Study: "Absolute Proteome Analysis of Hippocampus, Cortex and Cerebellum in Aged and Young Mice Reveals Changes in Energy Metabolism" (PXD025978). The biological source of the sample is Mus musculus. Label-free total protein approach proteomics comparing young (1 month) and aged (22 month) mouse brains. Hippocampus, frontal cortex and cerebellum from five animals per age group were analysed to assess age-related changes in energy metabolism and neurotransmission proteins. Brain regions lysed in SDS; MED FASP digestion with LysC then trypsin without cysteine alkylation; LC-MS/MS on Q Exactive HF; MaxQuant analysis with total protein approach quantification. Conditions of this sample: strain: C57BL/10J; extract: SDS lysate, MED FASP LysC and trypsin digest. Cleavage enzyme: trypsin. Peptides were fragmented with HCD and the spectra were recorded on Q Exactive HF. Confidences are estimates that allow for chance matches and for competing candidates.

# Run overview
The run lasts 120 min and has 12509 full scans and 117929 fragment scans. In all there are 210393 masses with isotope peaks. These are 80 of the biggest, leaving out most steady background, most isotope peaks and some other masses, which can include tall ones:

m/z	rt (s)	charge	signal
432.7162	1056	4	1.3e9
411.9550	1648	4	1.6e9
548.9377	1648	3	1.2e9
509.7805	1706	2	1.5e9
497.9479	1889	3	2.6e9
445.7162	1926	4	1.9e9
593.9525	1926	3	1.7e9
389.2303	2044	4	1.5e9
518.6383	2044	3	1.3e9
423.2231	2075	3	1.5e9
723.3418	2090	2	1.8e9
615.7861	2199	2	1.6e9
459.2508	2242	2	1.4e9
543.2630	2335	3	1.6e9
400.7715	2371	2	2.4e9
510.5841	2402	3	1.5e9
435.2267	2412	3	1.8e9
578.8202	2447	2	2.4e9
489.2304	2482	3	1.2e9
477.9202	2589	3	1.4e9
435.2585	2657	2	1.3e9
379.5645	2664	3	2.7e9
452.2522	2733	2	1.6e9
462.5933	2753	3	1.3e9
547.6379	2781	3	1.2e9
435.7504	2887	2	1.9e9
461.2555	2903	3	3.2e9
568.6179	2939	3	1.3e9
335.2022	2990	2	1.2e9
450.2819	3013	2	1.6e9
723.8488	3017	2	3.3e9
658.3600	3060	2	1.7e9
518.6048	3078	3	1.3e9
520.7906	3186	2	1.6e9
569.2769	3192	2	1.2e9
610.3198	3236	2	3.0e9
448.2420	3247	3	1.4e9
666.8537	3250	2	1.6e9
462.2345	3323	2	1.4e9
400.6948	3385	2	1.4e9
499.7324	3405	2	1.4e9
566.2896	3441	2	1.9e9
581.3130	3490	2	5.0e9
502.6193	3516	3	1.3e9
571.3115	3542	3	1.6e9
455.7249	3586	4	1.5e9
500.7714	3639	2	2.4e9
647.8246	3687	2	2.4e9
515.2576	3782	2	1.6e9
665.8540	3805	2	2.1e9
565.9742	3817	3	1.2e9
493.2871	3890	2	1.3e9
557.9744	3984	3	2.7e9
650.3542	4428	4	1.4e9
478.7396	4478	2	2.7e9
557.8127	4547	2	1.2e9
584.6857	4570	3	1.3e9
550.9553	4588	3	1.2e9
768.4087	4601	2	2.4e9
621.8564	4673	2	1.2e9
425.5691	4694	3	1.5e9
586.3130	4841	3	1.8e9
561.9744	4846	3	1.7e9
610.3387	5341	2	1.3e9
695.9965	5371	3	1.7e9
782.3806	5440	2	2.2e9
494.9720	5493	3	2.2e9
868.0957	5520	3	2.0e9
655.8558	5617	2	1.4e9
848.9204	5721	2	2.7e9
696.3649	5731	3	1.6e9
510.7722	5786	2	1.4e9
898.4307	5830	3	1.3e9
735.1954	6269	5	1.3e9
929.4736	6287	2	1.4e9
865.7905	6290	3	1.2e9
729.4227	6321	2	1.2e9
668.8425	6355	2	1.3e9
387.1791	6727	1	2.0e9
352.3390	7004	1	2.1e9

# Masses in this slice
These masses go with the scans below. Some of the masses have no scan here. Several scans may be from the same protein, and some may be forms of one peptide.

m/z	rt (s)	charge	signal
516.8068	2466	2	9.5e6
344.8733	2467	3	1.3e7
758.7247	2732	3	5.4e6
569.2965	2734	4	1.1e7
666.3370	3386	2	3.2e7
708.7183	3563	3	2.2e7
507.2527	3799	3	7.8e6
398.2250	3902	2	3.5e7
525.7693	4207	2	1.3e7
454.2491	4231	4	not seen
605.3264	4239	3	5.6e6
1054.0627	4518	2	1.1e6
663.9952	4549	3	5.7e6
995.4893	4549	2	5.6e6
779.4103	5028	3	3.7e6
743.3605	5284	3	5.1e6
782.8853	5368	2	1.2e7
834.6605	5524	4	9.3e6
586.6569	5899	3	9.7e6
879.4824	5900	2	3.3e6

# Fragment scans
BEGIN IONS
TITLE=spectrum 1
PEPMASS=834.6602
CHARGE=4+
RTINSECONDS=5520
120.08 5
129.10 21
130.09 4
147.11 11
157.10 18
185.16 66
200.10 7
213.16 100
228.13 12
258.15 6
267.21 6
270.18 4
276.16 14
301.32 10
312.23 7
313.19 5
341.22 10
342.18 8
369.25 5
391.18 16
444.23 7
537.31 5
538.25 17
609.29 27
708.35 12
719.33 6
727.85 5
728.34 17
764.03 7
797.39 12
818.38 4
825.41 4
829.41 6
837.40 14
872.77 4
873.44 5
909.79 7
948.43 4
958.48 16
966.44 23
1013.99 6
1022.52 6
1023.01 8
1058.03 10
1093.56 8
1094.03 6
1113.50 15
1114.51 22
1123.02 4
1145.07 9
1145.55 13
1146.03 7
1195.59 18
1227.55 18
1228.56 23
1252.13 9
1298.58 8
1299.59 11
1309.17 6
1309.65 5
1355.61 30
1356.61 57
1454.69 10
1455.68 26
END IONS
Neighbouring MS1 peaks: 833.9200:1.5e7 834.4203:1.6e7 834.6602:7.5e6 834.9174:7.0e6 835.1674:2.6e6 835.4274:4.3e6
Matched peaks: y1 at 147.11, y18(2+) at 958.48, y19(2+) at 1022.52, y20(2+) at 1058.03, y21(2+) at 1093.56, y22(2+) at 1145.07, y23(2+) at 1195.59, y23(3+) at 797.39, y24(2+) at 1252.13, y25(3+) at 872.77, b2 at 157.10, y1-NH3 at 130.09, y19-NH3(2+) at 1013.99, a2 at 129.10, y19(2+) isotope at 1023.01
Leading candidate: GVGSSMAQ[Deamidated]LLTCAAQGNEHYTGVAARETAQALK picked at isotope +1
Assignment confidence: weak
Next best: GVGSSMAQLLTCAAQGNEHYTGVAARETAQALK picked at isotope +2 - very weak
The 1 Da shift has two readings: isotope or deamidation.

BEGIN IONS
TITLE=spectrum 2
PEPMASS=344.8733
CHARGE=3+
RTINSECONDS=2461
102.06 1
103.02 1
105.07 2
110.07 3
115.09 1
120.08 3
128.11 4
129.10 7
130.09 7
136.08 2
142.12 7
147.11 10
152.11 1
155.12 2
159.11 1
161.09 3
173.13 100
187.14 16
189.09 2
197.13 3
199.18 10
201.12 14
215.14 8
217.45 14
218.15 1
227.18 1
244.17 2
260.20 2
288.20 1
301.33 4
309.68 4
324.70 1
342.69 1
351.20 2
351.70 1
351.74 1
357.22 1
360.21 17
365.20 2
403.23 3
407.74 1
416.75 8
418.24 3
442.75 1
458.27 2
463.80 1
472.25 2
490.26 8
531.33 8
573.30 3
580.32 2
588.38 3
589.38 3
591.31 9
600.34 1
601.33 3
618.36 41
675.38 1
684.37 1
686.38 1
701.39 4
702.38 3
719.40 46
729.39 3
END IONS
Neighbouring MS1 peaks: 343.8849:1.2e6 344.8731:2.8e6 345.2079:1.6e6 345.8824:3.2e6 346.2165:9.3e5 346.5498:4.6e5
Matched peaks: y1 at 147.11, y3 at 418.24, y4 at 531.33, y5 at 618.36, y5(2+) at 309.68, y6 at 719.40, y6(2+) at 360.21, y7(2+) at 416.75, b2 at 201.12, y1-H2O at 129.10, y1-NH3 at 130.09, y5-H2O at 600.34, y5-NH3 at 601.33, y6-H2O at 701.39, y6-NH3 at 702.38, y6-H2O(2+) at 351.20, y7-H2O(2+) at 407.74, a2 at 173.13, int TS-CO at 161.09, int IT-CO at 187.14, int TS at 189.09, int IT-H2O at 197.13, int LI-CO at 199.18, int IT at 215.14, int LI at 227.18, int SIRD at 472.25
Leading candidate: SLITSIRDK
Assignment confidence: very strong

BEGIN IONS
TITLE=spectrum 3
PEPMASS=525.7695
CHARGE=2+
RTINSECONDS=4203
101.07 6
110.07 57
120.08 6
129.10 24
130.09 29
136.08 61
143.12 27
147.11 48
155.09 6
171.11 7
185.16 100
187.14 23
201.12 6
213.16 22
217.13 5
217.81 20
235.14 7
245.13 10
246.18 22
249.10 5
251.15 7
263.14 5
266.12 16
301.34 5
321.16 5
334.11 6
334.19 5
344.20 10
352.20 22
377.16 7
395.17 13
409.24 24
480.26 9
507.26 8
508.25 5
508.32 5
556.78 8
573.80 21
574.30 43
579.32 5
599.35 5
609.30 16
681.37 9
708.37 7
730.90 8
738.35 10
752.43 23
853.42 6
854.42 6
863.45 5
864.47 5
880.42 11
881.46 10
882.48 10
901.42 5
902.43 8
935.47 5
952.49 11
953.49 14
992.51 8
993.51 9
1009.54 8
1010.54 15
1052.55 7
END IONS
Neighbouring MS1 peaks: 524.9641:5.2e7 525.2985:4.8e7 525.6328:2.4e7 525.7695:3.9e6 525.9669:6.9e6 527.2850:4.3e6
Matched peaks: y1 at 147.11, y3 at 321.16, y8 at 880.42, b2 at 171.11, y1-H2O at 129.10, y1-NH3 at 130.09, a2 at 143.12
Leading candidate: AVSDMLIACK
Assignment confidence: strong

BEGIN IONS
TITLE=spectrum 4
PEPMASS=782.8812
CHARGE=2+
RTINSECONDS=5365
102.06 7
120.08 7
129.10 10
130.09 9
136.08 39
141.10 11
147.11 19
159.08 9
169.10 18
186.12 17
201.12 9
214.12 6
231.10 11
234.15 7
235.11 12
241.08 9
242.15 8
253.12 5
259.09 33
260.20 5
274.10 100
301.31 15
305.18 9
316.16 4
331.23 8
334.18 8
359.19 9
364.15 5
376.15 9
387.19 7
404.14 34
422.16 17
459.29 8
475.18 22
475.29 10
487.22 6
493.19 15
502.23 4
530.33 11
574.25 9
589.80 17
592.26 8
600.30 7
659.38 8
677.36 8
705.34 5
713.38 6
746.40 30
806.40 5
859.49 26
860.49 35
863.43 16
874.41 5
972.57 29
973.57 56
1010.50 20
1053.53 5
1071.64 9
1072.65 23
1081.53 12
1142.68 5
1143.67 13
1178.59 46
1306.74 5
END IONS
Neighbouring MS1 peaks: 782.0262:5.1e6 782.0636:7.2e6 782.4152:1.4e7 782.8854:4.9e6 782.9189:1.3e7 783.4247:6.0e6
Matched peaks: y1 at 147.11, y2 at 234.15, y3 at 305.18, y5 at 475.29, y7 at 677.36, y8 at 806.40, y9 at 863.43, y10 at 1010.50, y11 at 1081.53, y12 at 1178.59, y12(2+) at 589.80, b2 at 159.08, b3 at 274.10, b4 at 387.19, y1-H2O at 129.10, y1-NH3 at 130.09, a4 at 359.19, int GIA at 242.15, int PAF at 316.16, int PAFGE at 502.23, immonium E at 102.06, immonium F at 120.08
Leading candidate: TGDLPAFGECVGIASK
Assignment confidence: strong

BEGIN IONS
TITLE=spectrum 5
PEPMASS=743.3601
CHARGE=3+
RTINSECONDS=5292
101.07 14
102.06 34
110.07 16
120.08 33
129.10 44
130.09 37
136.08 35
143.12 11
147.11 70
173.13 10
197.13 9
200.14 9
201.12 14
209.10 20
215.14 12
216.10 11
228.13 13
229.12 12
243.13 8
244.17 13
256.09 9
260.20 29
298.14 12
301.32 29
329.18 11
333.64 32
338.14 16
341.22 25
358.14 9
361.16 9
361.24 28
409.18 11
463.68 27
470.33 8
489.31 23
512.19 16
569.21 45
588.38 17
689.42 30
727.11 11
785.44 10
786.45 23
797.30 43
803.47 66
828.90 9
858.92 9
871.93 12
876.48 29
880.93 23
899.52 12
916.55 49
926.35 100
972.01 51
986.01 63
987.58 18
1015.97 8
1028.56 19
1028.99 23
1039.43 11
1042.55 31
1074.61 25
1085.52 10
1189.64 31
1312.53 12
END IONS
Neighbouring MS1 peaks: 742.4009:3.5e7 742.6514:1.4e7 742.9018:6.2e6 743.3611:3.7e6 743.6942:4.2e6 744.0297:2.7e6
Matched peaks: y1 at 147.11, y2 at 260.20, y3 at 361.24, y4 at 489.31, y5 at 588.38, y6 at 689.42, y7 at 803.47, y8 at 916.55, y9 at 987.58, y10 at 1074.61, y11 at 1189.64, b2 at 209.10, b3 at 338.14, b4 at 409.18, b5 at 512.19, b6 at 569.21, b7(2+) at 333.64, b8 at 797.30, b9 at 926.35, b9(2+) at 463.68, b10 at 1039.43, b13 at 1312.53, y1-H2O at 129.10, y1-NH3 at 130.09, y7-H2O at 785.44, y8-NH3 at 899.52, int TV-CO at 173.13, int TL-H2O at 197.13, int LN-CO at 200.14, int TV at 201.12, int TL at 215.14, int NT at 216.10, int LN at 228.13, int ID at 229.12, int EI at 243.13, int LNT at 329.18, int PME at 358.14, immonium Q at 101.07, immonium E at 102.06, immonium H at 110.07
Leading candidate: AHEACGPMEIDSALNTVQTLK
Assignment confidence: very strong

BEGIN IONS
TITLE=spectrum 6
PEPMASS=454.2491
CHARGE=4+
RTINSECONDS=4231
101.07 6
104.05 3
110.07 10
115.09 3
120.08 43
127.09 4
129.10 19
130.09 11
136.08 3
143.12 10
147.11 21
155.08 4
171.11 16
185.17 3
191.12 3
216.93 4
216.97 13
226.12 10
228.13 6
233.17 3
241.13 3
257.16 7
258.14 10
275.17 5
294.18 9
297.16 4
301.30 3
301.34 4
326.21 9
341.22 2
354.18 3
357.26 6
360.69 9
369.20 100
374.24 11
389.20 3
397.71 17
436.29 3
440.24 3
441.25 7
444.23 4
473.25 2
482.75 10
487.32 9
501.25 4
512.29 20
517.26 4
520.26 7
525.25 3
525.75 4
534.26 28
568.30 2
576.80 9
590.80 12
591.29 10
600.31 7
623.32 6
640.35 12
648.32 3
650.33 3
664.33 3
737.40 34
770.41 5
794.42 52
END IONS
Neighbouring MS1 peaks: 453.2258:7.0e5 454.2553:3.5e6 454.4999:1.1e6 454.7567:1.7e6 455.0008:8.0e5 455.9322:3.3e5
Matched peaks: y1 at 147.11, y2 at 275.17, y3 at 374.24, y4 at 487.32, b5 at 600.31, b7 at 770.41, b9(2+) at 482.75, b10(2+) at 534.26, b11(2+) at 590.80, b12(2+) at 664.33, y1-H2O at 129.10, y1-NH3 at 130.09, y2-H2O at 257.16, y2-NH3 at 258.14, b2-NH3 at 241.13, b10-H2O(2+) at 525.25, b10-NH3(2+) at 525.75, int LVQ at 341.22, immonium Q at 101.07, immonium H at 110.07, immonium F at 120.08
Leading candidate: TRVQDLGHGCIFLVQK
Assignment confidence: very strong
Probable second peptide in the scan: LGPQAFFK (2+), giving b2 at 171.11, y2 at 294.18, y3 at 441.25, y4 at 512.29, y5 at 640.35, y6 at 737.40, y7 at 794.42

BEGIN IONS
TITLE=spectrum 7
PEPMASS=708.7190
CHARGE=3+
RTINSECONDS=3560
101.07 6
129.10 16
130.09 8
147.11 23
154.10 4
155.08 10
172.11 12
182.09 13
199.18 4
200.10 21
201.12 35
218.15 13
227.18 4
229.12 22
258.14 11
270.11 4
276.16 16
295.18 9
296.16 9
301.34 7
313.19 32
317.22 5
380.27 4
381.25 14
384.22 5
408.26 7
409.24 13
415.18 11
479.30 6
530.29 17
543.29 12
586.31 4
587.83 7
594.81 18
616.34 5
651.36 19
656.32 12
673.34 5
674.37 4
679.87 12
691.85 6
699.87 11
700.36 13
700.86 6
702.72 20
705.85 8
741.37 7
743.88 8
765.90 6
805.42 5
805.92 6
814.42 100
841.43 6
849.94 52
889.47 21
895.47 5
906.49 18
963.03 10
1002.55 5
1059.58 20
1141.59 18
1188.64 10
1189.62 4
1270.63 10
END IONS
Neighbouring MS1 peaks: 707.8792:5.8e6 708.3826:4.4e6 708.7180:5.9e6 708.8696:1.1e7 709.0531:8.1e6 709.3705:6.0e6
Matched peaks: y1 at 147.11, y2 at 218.15, y3 at 317.22, y12(2+) at 679.87, y14(2+) at 765.90, y15(2+) at 814.42, y16(2+) at 849.94, y17(2+) at 906.49, y18(2+) at 963.03, b2 at 200.10, b3 at 313.19, y1-H2O at 129.10, y1-NH3 at 130.09, y2-NH3 at 201.12, y15-H2O(2+) at 805.42, y15-NH3(2+) at 805.92, y16-NH3(2+) at 841.43, b2-H2O at 182.09, b3-H2O at 295.18, b3-NH3 at 296.16, b4-H2O at 408.26, b4-NH3 at 409.24, b5-H2O at 479.30, a1 at 101.07, a2 at 172.11, p-H2O(3+) at 702.72, int PG at 155.08, int LI-CO at 199.18, int LI at 227.18, int PGD at 270.11
Leading candidate: QALIAPGDTESQQRLAQVAK
Assignment confidence: strong
Probable second peptide in the scan: DLEGLSQRLEEK (2+), giving b2 at 229.12, y2 at 276.16, b4 at 415.18, y7 at 889.47, y8 at 1002.55, y9 at 1059.58, b10 at 1141.59, b11 at 1270.63

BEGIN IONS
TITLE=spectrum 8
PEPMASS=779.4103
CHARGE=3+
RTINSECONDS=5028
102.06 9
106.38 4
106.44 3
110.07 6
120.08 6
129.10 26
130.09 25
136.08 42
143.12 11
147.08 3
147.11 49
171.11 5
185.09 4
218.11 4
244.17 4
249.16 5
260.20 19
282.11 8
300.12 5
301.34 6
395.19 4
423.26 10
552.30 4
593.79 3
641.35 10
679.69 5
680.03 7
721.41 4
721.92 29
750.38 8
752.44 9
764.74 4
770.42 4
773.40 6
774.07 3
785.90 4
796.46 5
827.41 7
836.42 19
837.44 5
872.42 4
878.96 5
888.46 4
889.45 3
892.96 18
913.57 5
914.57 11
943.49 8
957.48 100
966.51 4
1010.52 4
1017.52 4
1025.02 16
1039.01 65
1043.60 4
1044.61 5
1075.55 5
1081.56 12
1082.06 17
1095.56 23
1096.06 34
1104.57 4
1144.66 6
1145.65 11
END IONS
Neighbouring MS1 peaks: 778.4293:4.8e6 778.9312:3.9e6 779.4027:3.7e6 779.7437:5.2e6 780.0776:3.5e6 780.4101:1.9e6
Matched peaks: y1 at 147.11, y2 at 260.20, y3 at 423.26, y4 at 552.30, y8 at 966.51, y18(3+) at 679.69, b2 at 171.11, b8 at 872.42, b11(2+) at 593.79, b14(2+) at 750.38, b15(2+) at 785.90, b16(2+) at 836.42, b17(2+) at 892.96, b18(2+) at 957.48, b19(2+) at 1039.01, b20(2+) at 1095.56, y1-H2O at 129.10, y1-NH3 at 130.09, y18-NH3(2+) at 1010.52, b16-H2O(2+) at 827.41, a2 at 143.12, p-H2O(3+) at 773.40, immonium E at 102.06, immonium Y at 136.08, y18(3+) isotope at 680.03, b20(2+) isotope at 1096.06
Leading candidate: AVEDEATRGTRALEATIEYIK
Assignment confidence: very strong

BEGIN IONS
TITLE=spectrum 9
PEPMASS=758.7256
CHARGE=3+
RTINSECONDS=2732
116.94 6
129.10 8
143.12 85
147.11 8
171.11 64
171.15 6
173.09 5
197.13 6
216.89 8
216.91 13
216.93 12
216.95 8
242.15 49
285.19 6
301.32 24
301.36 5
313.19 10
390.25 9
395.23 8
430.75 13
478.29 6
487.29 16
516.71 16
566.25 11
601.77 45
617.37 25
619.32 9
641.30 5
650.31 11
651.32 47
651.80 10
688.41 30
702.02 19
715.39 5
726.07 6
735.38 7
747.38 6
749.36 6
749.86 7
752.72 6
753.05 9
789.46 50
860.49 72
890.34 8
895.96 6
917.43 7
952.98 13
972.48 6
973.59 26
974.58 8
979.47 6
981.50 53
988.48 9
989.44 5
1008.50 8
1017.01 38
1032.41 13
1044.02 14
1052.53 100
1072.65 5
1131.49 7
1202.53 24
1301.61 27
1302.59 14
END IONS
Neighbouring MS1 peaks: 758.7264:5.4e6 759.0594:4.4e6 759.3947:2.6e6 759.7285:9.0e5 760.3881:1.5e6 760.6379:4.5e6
Matched peaks: y1 at 147.11, y3 at 390.25, y5 at 617.37, y6 at 688.41, y7 at 789.46, y7(2+) at 395.23, y8 at 860.49, y8(2+) at 430.75, y9(2+) at 487.29, y10 at 1072.65, y16(2+) at 895.96, y17(2+) at 952.98, y18(2+) at 981.50, y19(2+) at 1017.01, y20(2+) at 1052.53, y20(3+) at 702.02, b2 at 171.11, b3 at 242.15, b4 at 313.19, b12 at 1202.53, b12(2+) at 601.77, y1-H2O at 129.10, y9-H2O(2+) at 478.29, y18-H2O(2+) at 972.48, y19-NH3(2+) at 1008.50, y20-NH3(2+) at 1044.02, a2 at 143.12, a4 at 285.19, p-H2O(3+) at 752.72, p-NH3(3+) at 753.05, int AT at 173.09
Leading candidate: AVAAGNSCRQEDVIATANLSRK
Assignment confidence: very strong

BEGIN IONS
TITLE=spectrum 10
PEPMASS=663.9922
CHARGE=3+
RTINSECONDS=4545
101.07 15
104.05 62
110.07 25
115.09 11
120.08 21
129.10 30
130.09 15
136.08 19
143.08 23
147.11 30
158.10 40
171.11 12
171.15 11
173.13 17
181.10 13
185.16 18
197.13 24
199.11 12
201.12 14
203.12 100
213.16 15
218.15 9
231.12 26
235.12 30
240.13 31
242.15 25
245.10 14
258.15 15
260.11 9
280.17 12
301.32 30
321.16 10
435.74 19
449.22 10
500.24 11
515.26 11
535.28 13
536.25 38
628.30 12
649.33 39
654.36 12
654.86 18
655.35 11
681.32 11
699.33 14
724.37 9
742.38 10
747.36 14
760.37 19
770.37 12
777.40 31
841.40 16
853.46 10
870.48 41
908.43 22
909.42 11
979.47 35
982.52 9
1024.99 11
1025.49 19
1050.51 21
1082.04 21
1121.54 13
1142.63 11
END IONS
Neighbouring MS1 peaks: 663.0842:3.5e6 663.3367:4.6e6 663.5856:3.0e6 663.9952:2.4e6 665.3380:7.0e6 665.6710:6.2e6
Matched peaks: y1 at 147.11, y2 at 218.15, y3 at 321.16, y4 at 449.22, y5 at 536.25, y6 at 649.33, y7 at 777.40, y8 at 908.43, y9 at 979.47, y10 at 1050.51, y11 at 1121.54, b2 at 143.08, b3 at 242.15, y1-H2O at 129.10, y1-NH3 at 130.09, y2-NH3 at 201.12, y7-NH3 at 760.37, a2 at 115.09, int PTVSD at 500.24, int PTVSDQ at 628.30, immonium Q at 101.07, immonium M at 104.05
Leading candidate: AAVPTVSDQAAAMQLSQCAK
Assignment confidence: strong

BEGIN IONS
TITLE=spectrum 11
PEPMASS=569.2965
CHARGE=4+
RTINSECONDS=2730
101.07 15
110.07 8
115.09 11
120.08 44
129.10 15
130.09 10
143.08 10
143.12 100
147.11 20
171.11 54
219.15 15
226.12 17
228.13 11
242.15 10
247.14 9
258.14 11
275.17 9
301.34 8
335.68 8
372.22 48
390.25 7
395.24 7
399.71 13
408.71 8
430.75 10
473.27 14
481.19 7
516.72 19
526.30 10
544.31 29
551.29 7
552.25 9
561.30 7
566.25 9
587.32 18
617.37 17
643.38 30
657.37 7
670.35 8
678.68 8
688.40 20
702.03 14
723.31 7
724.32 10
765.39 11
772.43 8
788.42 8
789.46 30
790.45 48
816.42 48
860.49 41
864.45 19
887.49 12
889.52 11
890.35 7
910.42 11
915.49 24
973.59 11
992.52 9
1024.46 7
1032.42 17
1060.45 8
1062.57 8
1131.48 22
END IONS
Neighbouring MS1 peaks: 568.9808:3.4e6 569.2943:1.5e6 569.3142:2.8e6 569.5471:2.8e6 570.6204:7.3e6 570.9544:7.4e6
Same neutral mass as scan 9, in a different charge state and at about the same time. The peaks in common include scan 9's y3, y5, y6, y7, y7(2+), y8, y8(2+) and y20(3+).
Matched peaks: y1 at 147.11, y3 at 390.25, y5 at 617.37, y6 at 688.40, y7 at 789.46, y7(2+) at 395.24, y8 at 860.49, y8(2+) at 430.75, y9 at 973.59, y20(3+) at 702.03, b2 at 171.11, b3 at 242.15, y1-H2O at 129.10, y1-NH3 at 130.09, y7-NH3 at 772.43, a2 at 143.12, immonium Q at 101.07
Leading candidate: AVAAGNSCRQEDVIATANLSRK
Assignment confidence: strong

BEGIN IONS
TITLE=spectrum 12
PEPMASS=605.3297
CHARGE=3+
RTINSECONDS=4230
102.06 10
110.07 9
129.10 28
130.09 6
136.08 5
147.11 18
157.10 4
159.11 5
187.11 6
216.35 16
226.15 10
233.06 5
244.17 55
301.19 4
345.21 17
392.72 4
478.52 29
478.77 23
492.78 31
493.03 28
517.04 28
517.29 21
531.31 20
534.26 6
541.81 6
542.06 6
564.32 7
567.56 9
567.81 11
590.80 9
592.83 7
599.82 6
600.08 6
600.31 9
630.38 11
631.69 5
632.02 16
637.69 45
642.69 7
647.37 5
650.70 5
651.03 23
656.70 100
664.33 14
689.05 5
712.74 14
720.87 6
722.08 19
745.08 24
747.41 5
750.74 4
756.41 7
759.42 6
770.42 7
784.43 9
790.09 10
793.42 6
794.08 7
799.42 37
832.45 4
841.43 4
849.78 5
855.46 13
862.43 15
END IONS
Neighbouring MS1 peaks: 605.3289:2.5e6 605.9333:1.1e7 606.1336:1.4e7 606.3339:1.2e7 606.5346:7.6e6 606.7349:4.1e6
The same neutral mass as scan 6, in a different charge state and at about the same time. Recurring here: that scan's b5, b7, b10(2+), b11(2+), b12(2+) and y1.
Matched peaks: y1 at 147.11, y4(2+) at 244.17, b5 at 600.31, b7 at 770.42, b10(2+) at 534.26, b11(2+) at 590.80, b12(2+) at 664.33, b13(2+) at 720.87, y1-H2O at 129.10, y1-NH3 at 130.09, immonium H at 110.07
Leading candidate: TRVQDLGHGCIFLVQK
Assignment confidence: strong

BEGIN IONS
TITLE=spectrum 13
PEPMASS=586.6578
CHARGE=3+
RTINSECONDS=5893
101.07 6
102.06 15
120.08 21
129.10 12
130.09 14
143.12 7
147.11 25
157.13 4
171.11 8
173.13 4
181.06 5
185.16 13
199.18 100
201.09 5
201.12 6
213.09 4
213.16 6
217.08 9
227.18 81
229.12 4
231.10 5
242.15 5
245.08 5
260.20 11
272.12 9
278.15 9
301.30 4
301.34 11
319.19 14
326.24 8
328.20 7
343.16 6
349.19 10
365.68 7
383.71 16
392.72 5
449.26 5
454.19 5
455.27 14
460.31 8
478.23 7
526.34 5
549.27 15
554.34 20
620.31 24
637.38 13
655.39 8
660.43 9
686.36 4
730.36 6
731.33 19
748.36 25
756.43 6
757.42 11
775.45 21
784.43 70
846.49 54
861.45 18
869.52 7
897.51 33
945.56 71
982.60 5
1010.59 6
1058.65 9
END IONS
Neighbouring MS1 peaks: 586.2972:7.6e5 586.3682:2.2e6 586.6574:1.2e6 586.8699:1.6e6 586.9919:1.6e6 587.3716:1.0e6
Matched peaks: y1 at 147.11, y2 at 278.15, y3 at 349.19, y4 at 478.23, y5 at 549.27, y6 at 620.31, y7 at 748.36, y8 at 861.45, b5 at 455.27, b6 at 554.34, b7 at 655.39, b7(2+) at 328.20, b8 at 784.43, b8(2+) at 392.72, b9 at 897.51, b9(2+) at 449.26, b10 at 1010.59, y1-H2O at 129.10, y1-NH3 at 130.09, y7-H2O at 730.36, y7-NH3 at 731.33, y7-H2O(2+) at 365.68, b2-NH3(2+) at 120.08, b7-H2O at 637.38, b7-H2O(2+) at 319.19, b8-H2O(2+) at 383.71, a6 at 526.34, a8 at 756.43, a9 at 869.52, a10 at 982.60, int VA-CO at 143.12, int VA at 171.11, int VT-CO at 173.13, int AE at 201.09, int VT at 201.12, int TE-H2O at 213.09, int TE at 231.10, int IQ at 242.15, int AAE at 272.12, int AAEA at 343.16, immonium Q at 101.07, immonium E at 102.06
Leading candidate: RVAGAVTELIQAAEAMK
Assignment confidence: very strong
Probable second peptide in the scan: ILVADSLSLLK (2+), giving b2 at 227.18, y2 at 260.20, b3 at 326.24, y4 at 460.31, y6 at 660.43, y7 at 775.45, y8 at 846.49, y9 at 945.56, y10 at 1058.65

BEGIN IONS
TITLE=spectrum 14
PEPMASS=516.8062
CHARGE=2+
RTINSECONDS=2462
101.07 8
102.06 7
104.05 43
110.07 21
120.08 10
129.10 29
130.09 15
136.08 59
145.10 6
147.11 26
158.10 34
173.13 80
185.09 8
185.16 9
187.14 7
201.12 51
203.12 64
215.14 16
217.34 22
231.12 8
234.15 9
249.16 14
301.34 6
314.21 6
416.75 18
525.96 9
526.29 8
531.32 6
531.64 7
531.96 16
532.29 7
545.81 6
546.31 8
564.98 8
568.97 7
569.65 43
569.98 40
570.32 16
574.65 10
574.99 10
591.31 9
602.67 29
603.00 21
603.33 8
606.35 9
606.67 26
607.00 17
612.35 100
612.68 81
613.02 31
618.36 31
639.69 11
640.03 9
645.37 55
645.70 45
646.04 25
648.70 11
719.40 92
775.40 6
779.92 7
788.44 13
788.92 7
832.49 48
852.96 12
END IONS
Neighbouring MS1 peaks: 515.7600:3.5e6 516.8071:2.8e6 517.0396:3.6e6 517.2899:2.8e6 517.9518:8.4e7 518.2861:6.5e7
Same neutral mass as scan 2, in a different charge state and at about the same time. The peaks in common include scan 2's b2, y1, y4, y5, y6 and y7(2+).
Matched peaks: y1 at 147.11, y4 at 531.32, y5 at 618.36, y6 at 719.40, y7 at 832.49, y7(2+) at 416.75, b2 at 201.12, b3 at 314.21, y1-H2O at 129.10, y1-NH3 at 130.09, a2 at 173.13
Leading candidate: SLITSIRDK
Assignment confidence: very strong

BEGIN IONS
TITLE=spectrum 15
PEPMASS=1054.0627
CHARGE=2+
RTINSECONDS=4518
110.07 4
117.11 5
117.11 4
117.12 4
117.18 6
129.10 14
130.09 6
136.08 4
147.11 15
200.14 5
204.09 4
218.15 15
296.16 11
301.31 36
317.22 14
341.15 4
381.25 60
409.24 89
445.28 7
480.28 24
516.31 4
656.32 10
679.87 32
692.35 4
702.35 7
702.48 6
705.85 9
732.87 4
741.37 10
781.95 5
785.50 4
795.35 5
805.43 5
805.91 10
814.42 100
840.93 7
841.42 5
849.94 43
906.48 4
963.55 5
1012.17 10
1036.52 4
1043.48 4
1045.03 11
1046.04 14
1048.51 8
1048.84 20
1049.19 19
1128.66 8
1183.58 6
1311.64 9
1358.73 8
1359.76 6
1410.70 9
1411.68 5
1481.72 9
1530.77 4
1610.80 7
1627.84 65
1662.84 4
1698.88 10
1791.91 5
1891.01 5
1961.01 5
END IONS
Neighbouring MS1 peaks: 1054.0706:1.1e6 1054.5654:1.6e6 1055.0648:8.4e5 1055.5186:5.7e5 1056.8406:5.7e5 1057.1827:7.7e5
Compared with scan 7, the neutral mass is about 17.02 Da lighter. Recurring here: scan 7's y1, y2, y3, y12(2+), y15(2+), y16(2+) and y17(2+). Moved by the same mass: that scan's b3 to 296.16.
Matched peaks: y1 at 147.11, y2 at 218.15, y3 at 317.22, y4 at 445.28, y5 at 516.31, y7 at 785.50, y12 at 1358.73, y12(2+) at 679.87, y15 at 1627.84, y15(2+) at 814.42, y16 at 1698.88, y16(2+) at 849.94, y17(2+) at 906.48, b3 at 296.16, b4 at 409.24, b5 at 480.28, b16 at 1662.84, b19 at 1961.01, y1-H2O at 129.10, y1-NH3 at 130.09, y2-H2O at 200.14, y15-NH3 at 1610.80, y15-H2O(2+) at 805.43, y15-NH3(2+) at 805.91, y16-H2O(2+) at 840.93, y16-NH3(2+) at 841.42, a4 at 381.25, int APGD at 341.15
Leading candidate: [Gln->pyro-Glu]-QALIAPGDTESQQRLAQVAK
Assignment confidence: very strong

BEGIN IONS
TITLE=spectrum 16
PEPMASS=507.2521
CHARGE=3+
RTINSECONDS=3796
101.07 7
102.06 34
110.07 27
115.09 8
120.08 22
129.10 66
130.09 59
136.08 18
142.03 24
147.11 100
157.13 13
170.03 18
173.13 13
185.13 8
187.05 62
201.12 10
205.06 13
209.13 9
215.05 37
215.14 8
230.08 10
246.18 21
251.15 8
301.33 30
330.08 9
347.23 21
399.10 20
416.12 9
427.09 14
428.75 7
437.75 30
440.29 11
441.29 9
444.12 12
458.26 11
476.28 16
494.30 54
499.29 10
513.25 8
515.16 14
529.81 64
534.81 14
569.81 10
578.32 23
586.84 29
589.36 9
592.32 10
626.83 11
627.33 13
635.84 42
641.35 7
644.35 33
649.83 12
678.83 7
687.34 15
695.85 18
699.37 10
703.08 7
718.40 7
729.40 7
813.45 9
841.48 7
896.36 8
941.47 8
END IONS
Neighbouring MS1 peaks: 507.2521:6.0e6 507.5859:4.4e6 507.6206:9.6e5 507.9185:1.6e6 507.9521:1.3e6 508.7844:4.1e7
Matched peaks: y1 at 147.11, y2 at 246.18, y3 at 347.23, y4 at 476.28, y5 at 589.36, y6 at 718.40, y7(2+) at 437.75, y8(2+) at 494.30, y9(2+) at 529.81, y10(2+) at 586.84, y11(2+) at 644.35, y12(2+) at 695.85, y1-H2O at 129.10, y1-NH3 at 130.09, y4-H2O at 458.26, y7-H2O(2+) at 428.75, y10-NH3(2+) at 578.32, y11-NH3(2+) at 635.84, y12-NH3(2+) at 687.34, b2-H2O at 215.05, b3-H2O at 330.08, b4-H2O at 444.12, b5-H2O at 515.16, a1 at 102.06, a2 at 205.06, int AL-CO at 157.13, int TV-CO at 173.13, int AL at 185.13, int TV at 201.12, int DN at 230.08
Leading candidate: ECDNALRELETVK
Assignment confidence: very strong

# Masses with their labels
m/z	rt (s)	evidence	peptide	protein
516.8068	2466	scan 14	SLITSIRDK	Tln2
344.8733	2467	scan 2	SLITSIRDK	Tln2
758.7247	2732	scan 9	AVAAGNSCRQEDVIATANLSRK	Tln2
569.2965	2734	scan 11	AVAAGNSCRQEDVIATANLSRK	Tln2
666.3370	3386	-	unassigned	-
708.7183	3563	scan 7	QALIAPGDTESQQRLAQVAK	Tln2
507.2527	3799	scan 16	ECDNALRELETVK	Tln2
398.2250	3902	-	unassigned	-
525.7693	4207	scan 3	AVSDMLIACK	Tln2
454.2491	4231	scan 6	TRVQDLGHGCIFLVQK	Tln2
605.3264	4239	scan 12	TRVQDLGHGCIFLVQK	Tln2
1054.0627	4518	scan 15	[Gln->pyro-Glu]-QALIAPGDTESQQRLAQVAK	Tln2
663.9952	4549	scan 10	AAVPTVSDQAAAMQLSQCAK	Tln2
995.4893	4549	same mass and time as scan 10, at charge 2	AAVPTVSDQAAAMQLSQCAK	Tln2
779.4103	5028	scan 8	AVEDEATRGTRALEATIEYIK	Tln2
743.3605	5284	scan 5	AHEACGPMEIDSALNTVQTLK	Tln2
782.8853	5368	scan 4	TGDLPAFGECVGIASK	Tln2
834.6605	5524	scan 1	GVGSSMAQ[Deamidated]LLTCAAQGNEHYTGVAARETAQALK picked at isotope +1 (uncertain)	Tln2
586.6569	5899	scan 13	RVAGAVTELIQAAEAMK	Tln2
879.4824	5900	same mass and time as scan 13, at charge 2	RVAGAVTELIQAAEAMK	Tln2

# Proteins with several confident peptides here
- Scans 1, 2, 3, 4, 5, 6, 7, 8, 9, 10, 11, 12, 13, 14, 15 and 16: 12 peptides of Talin-2 (Tln2, Q71LX4). These scans cover residues 1009-1028, 1044-1064, 1100-1132, 1174-1193, 1365-1377, 1419-1434, 1649-1657, 1830-1845, 2046-2066, 2101-2132 and 2187-2203 of its 2375 residues.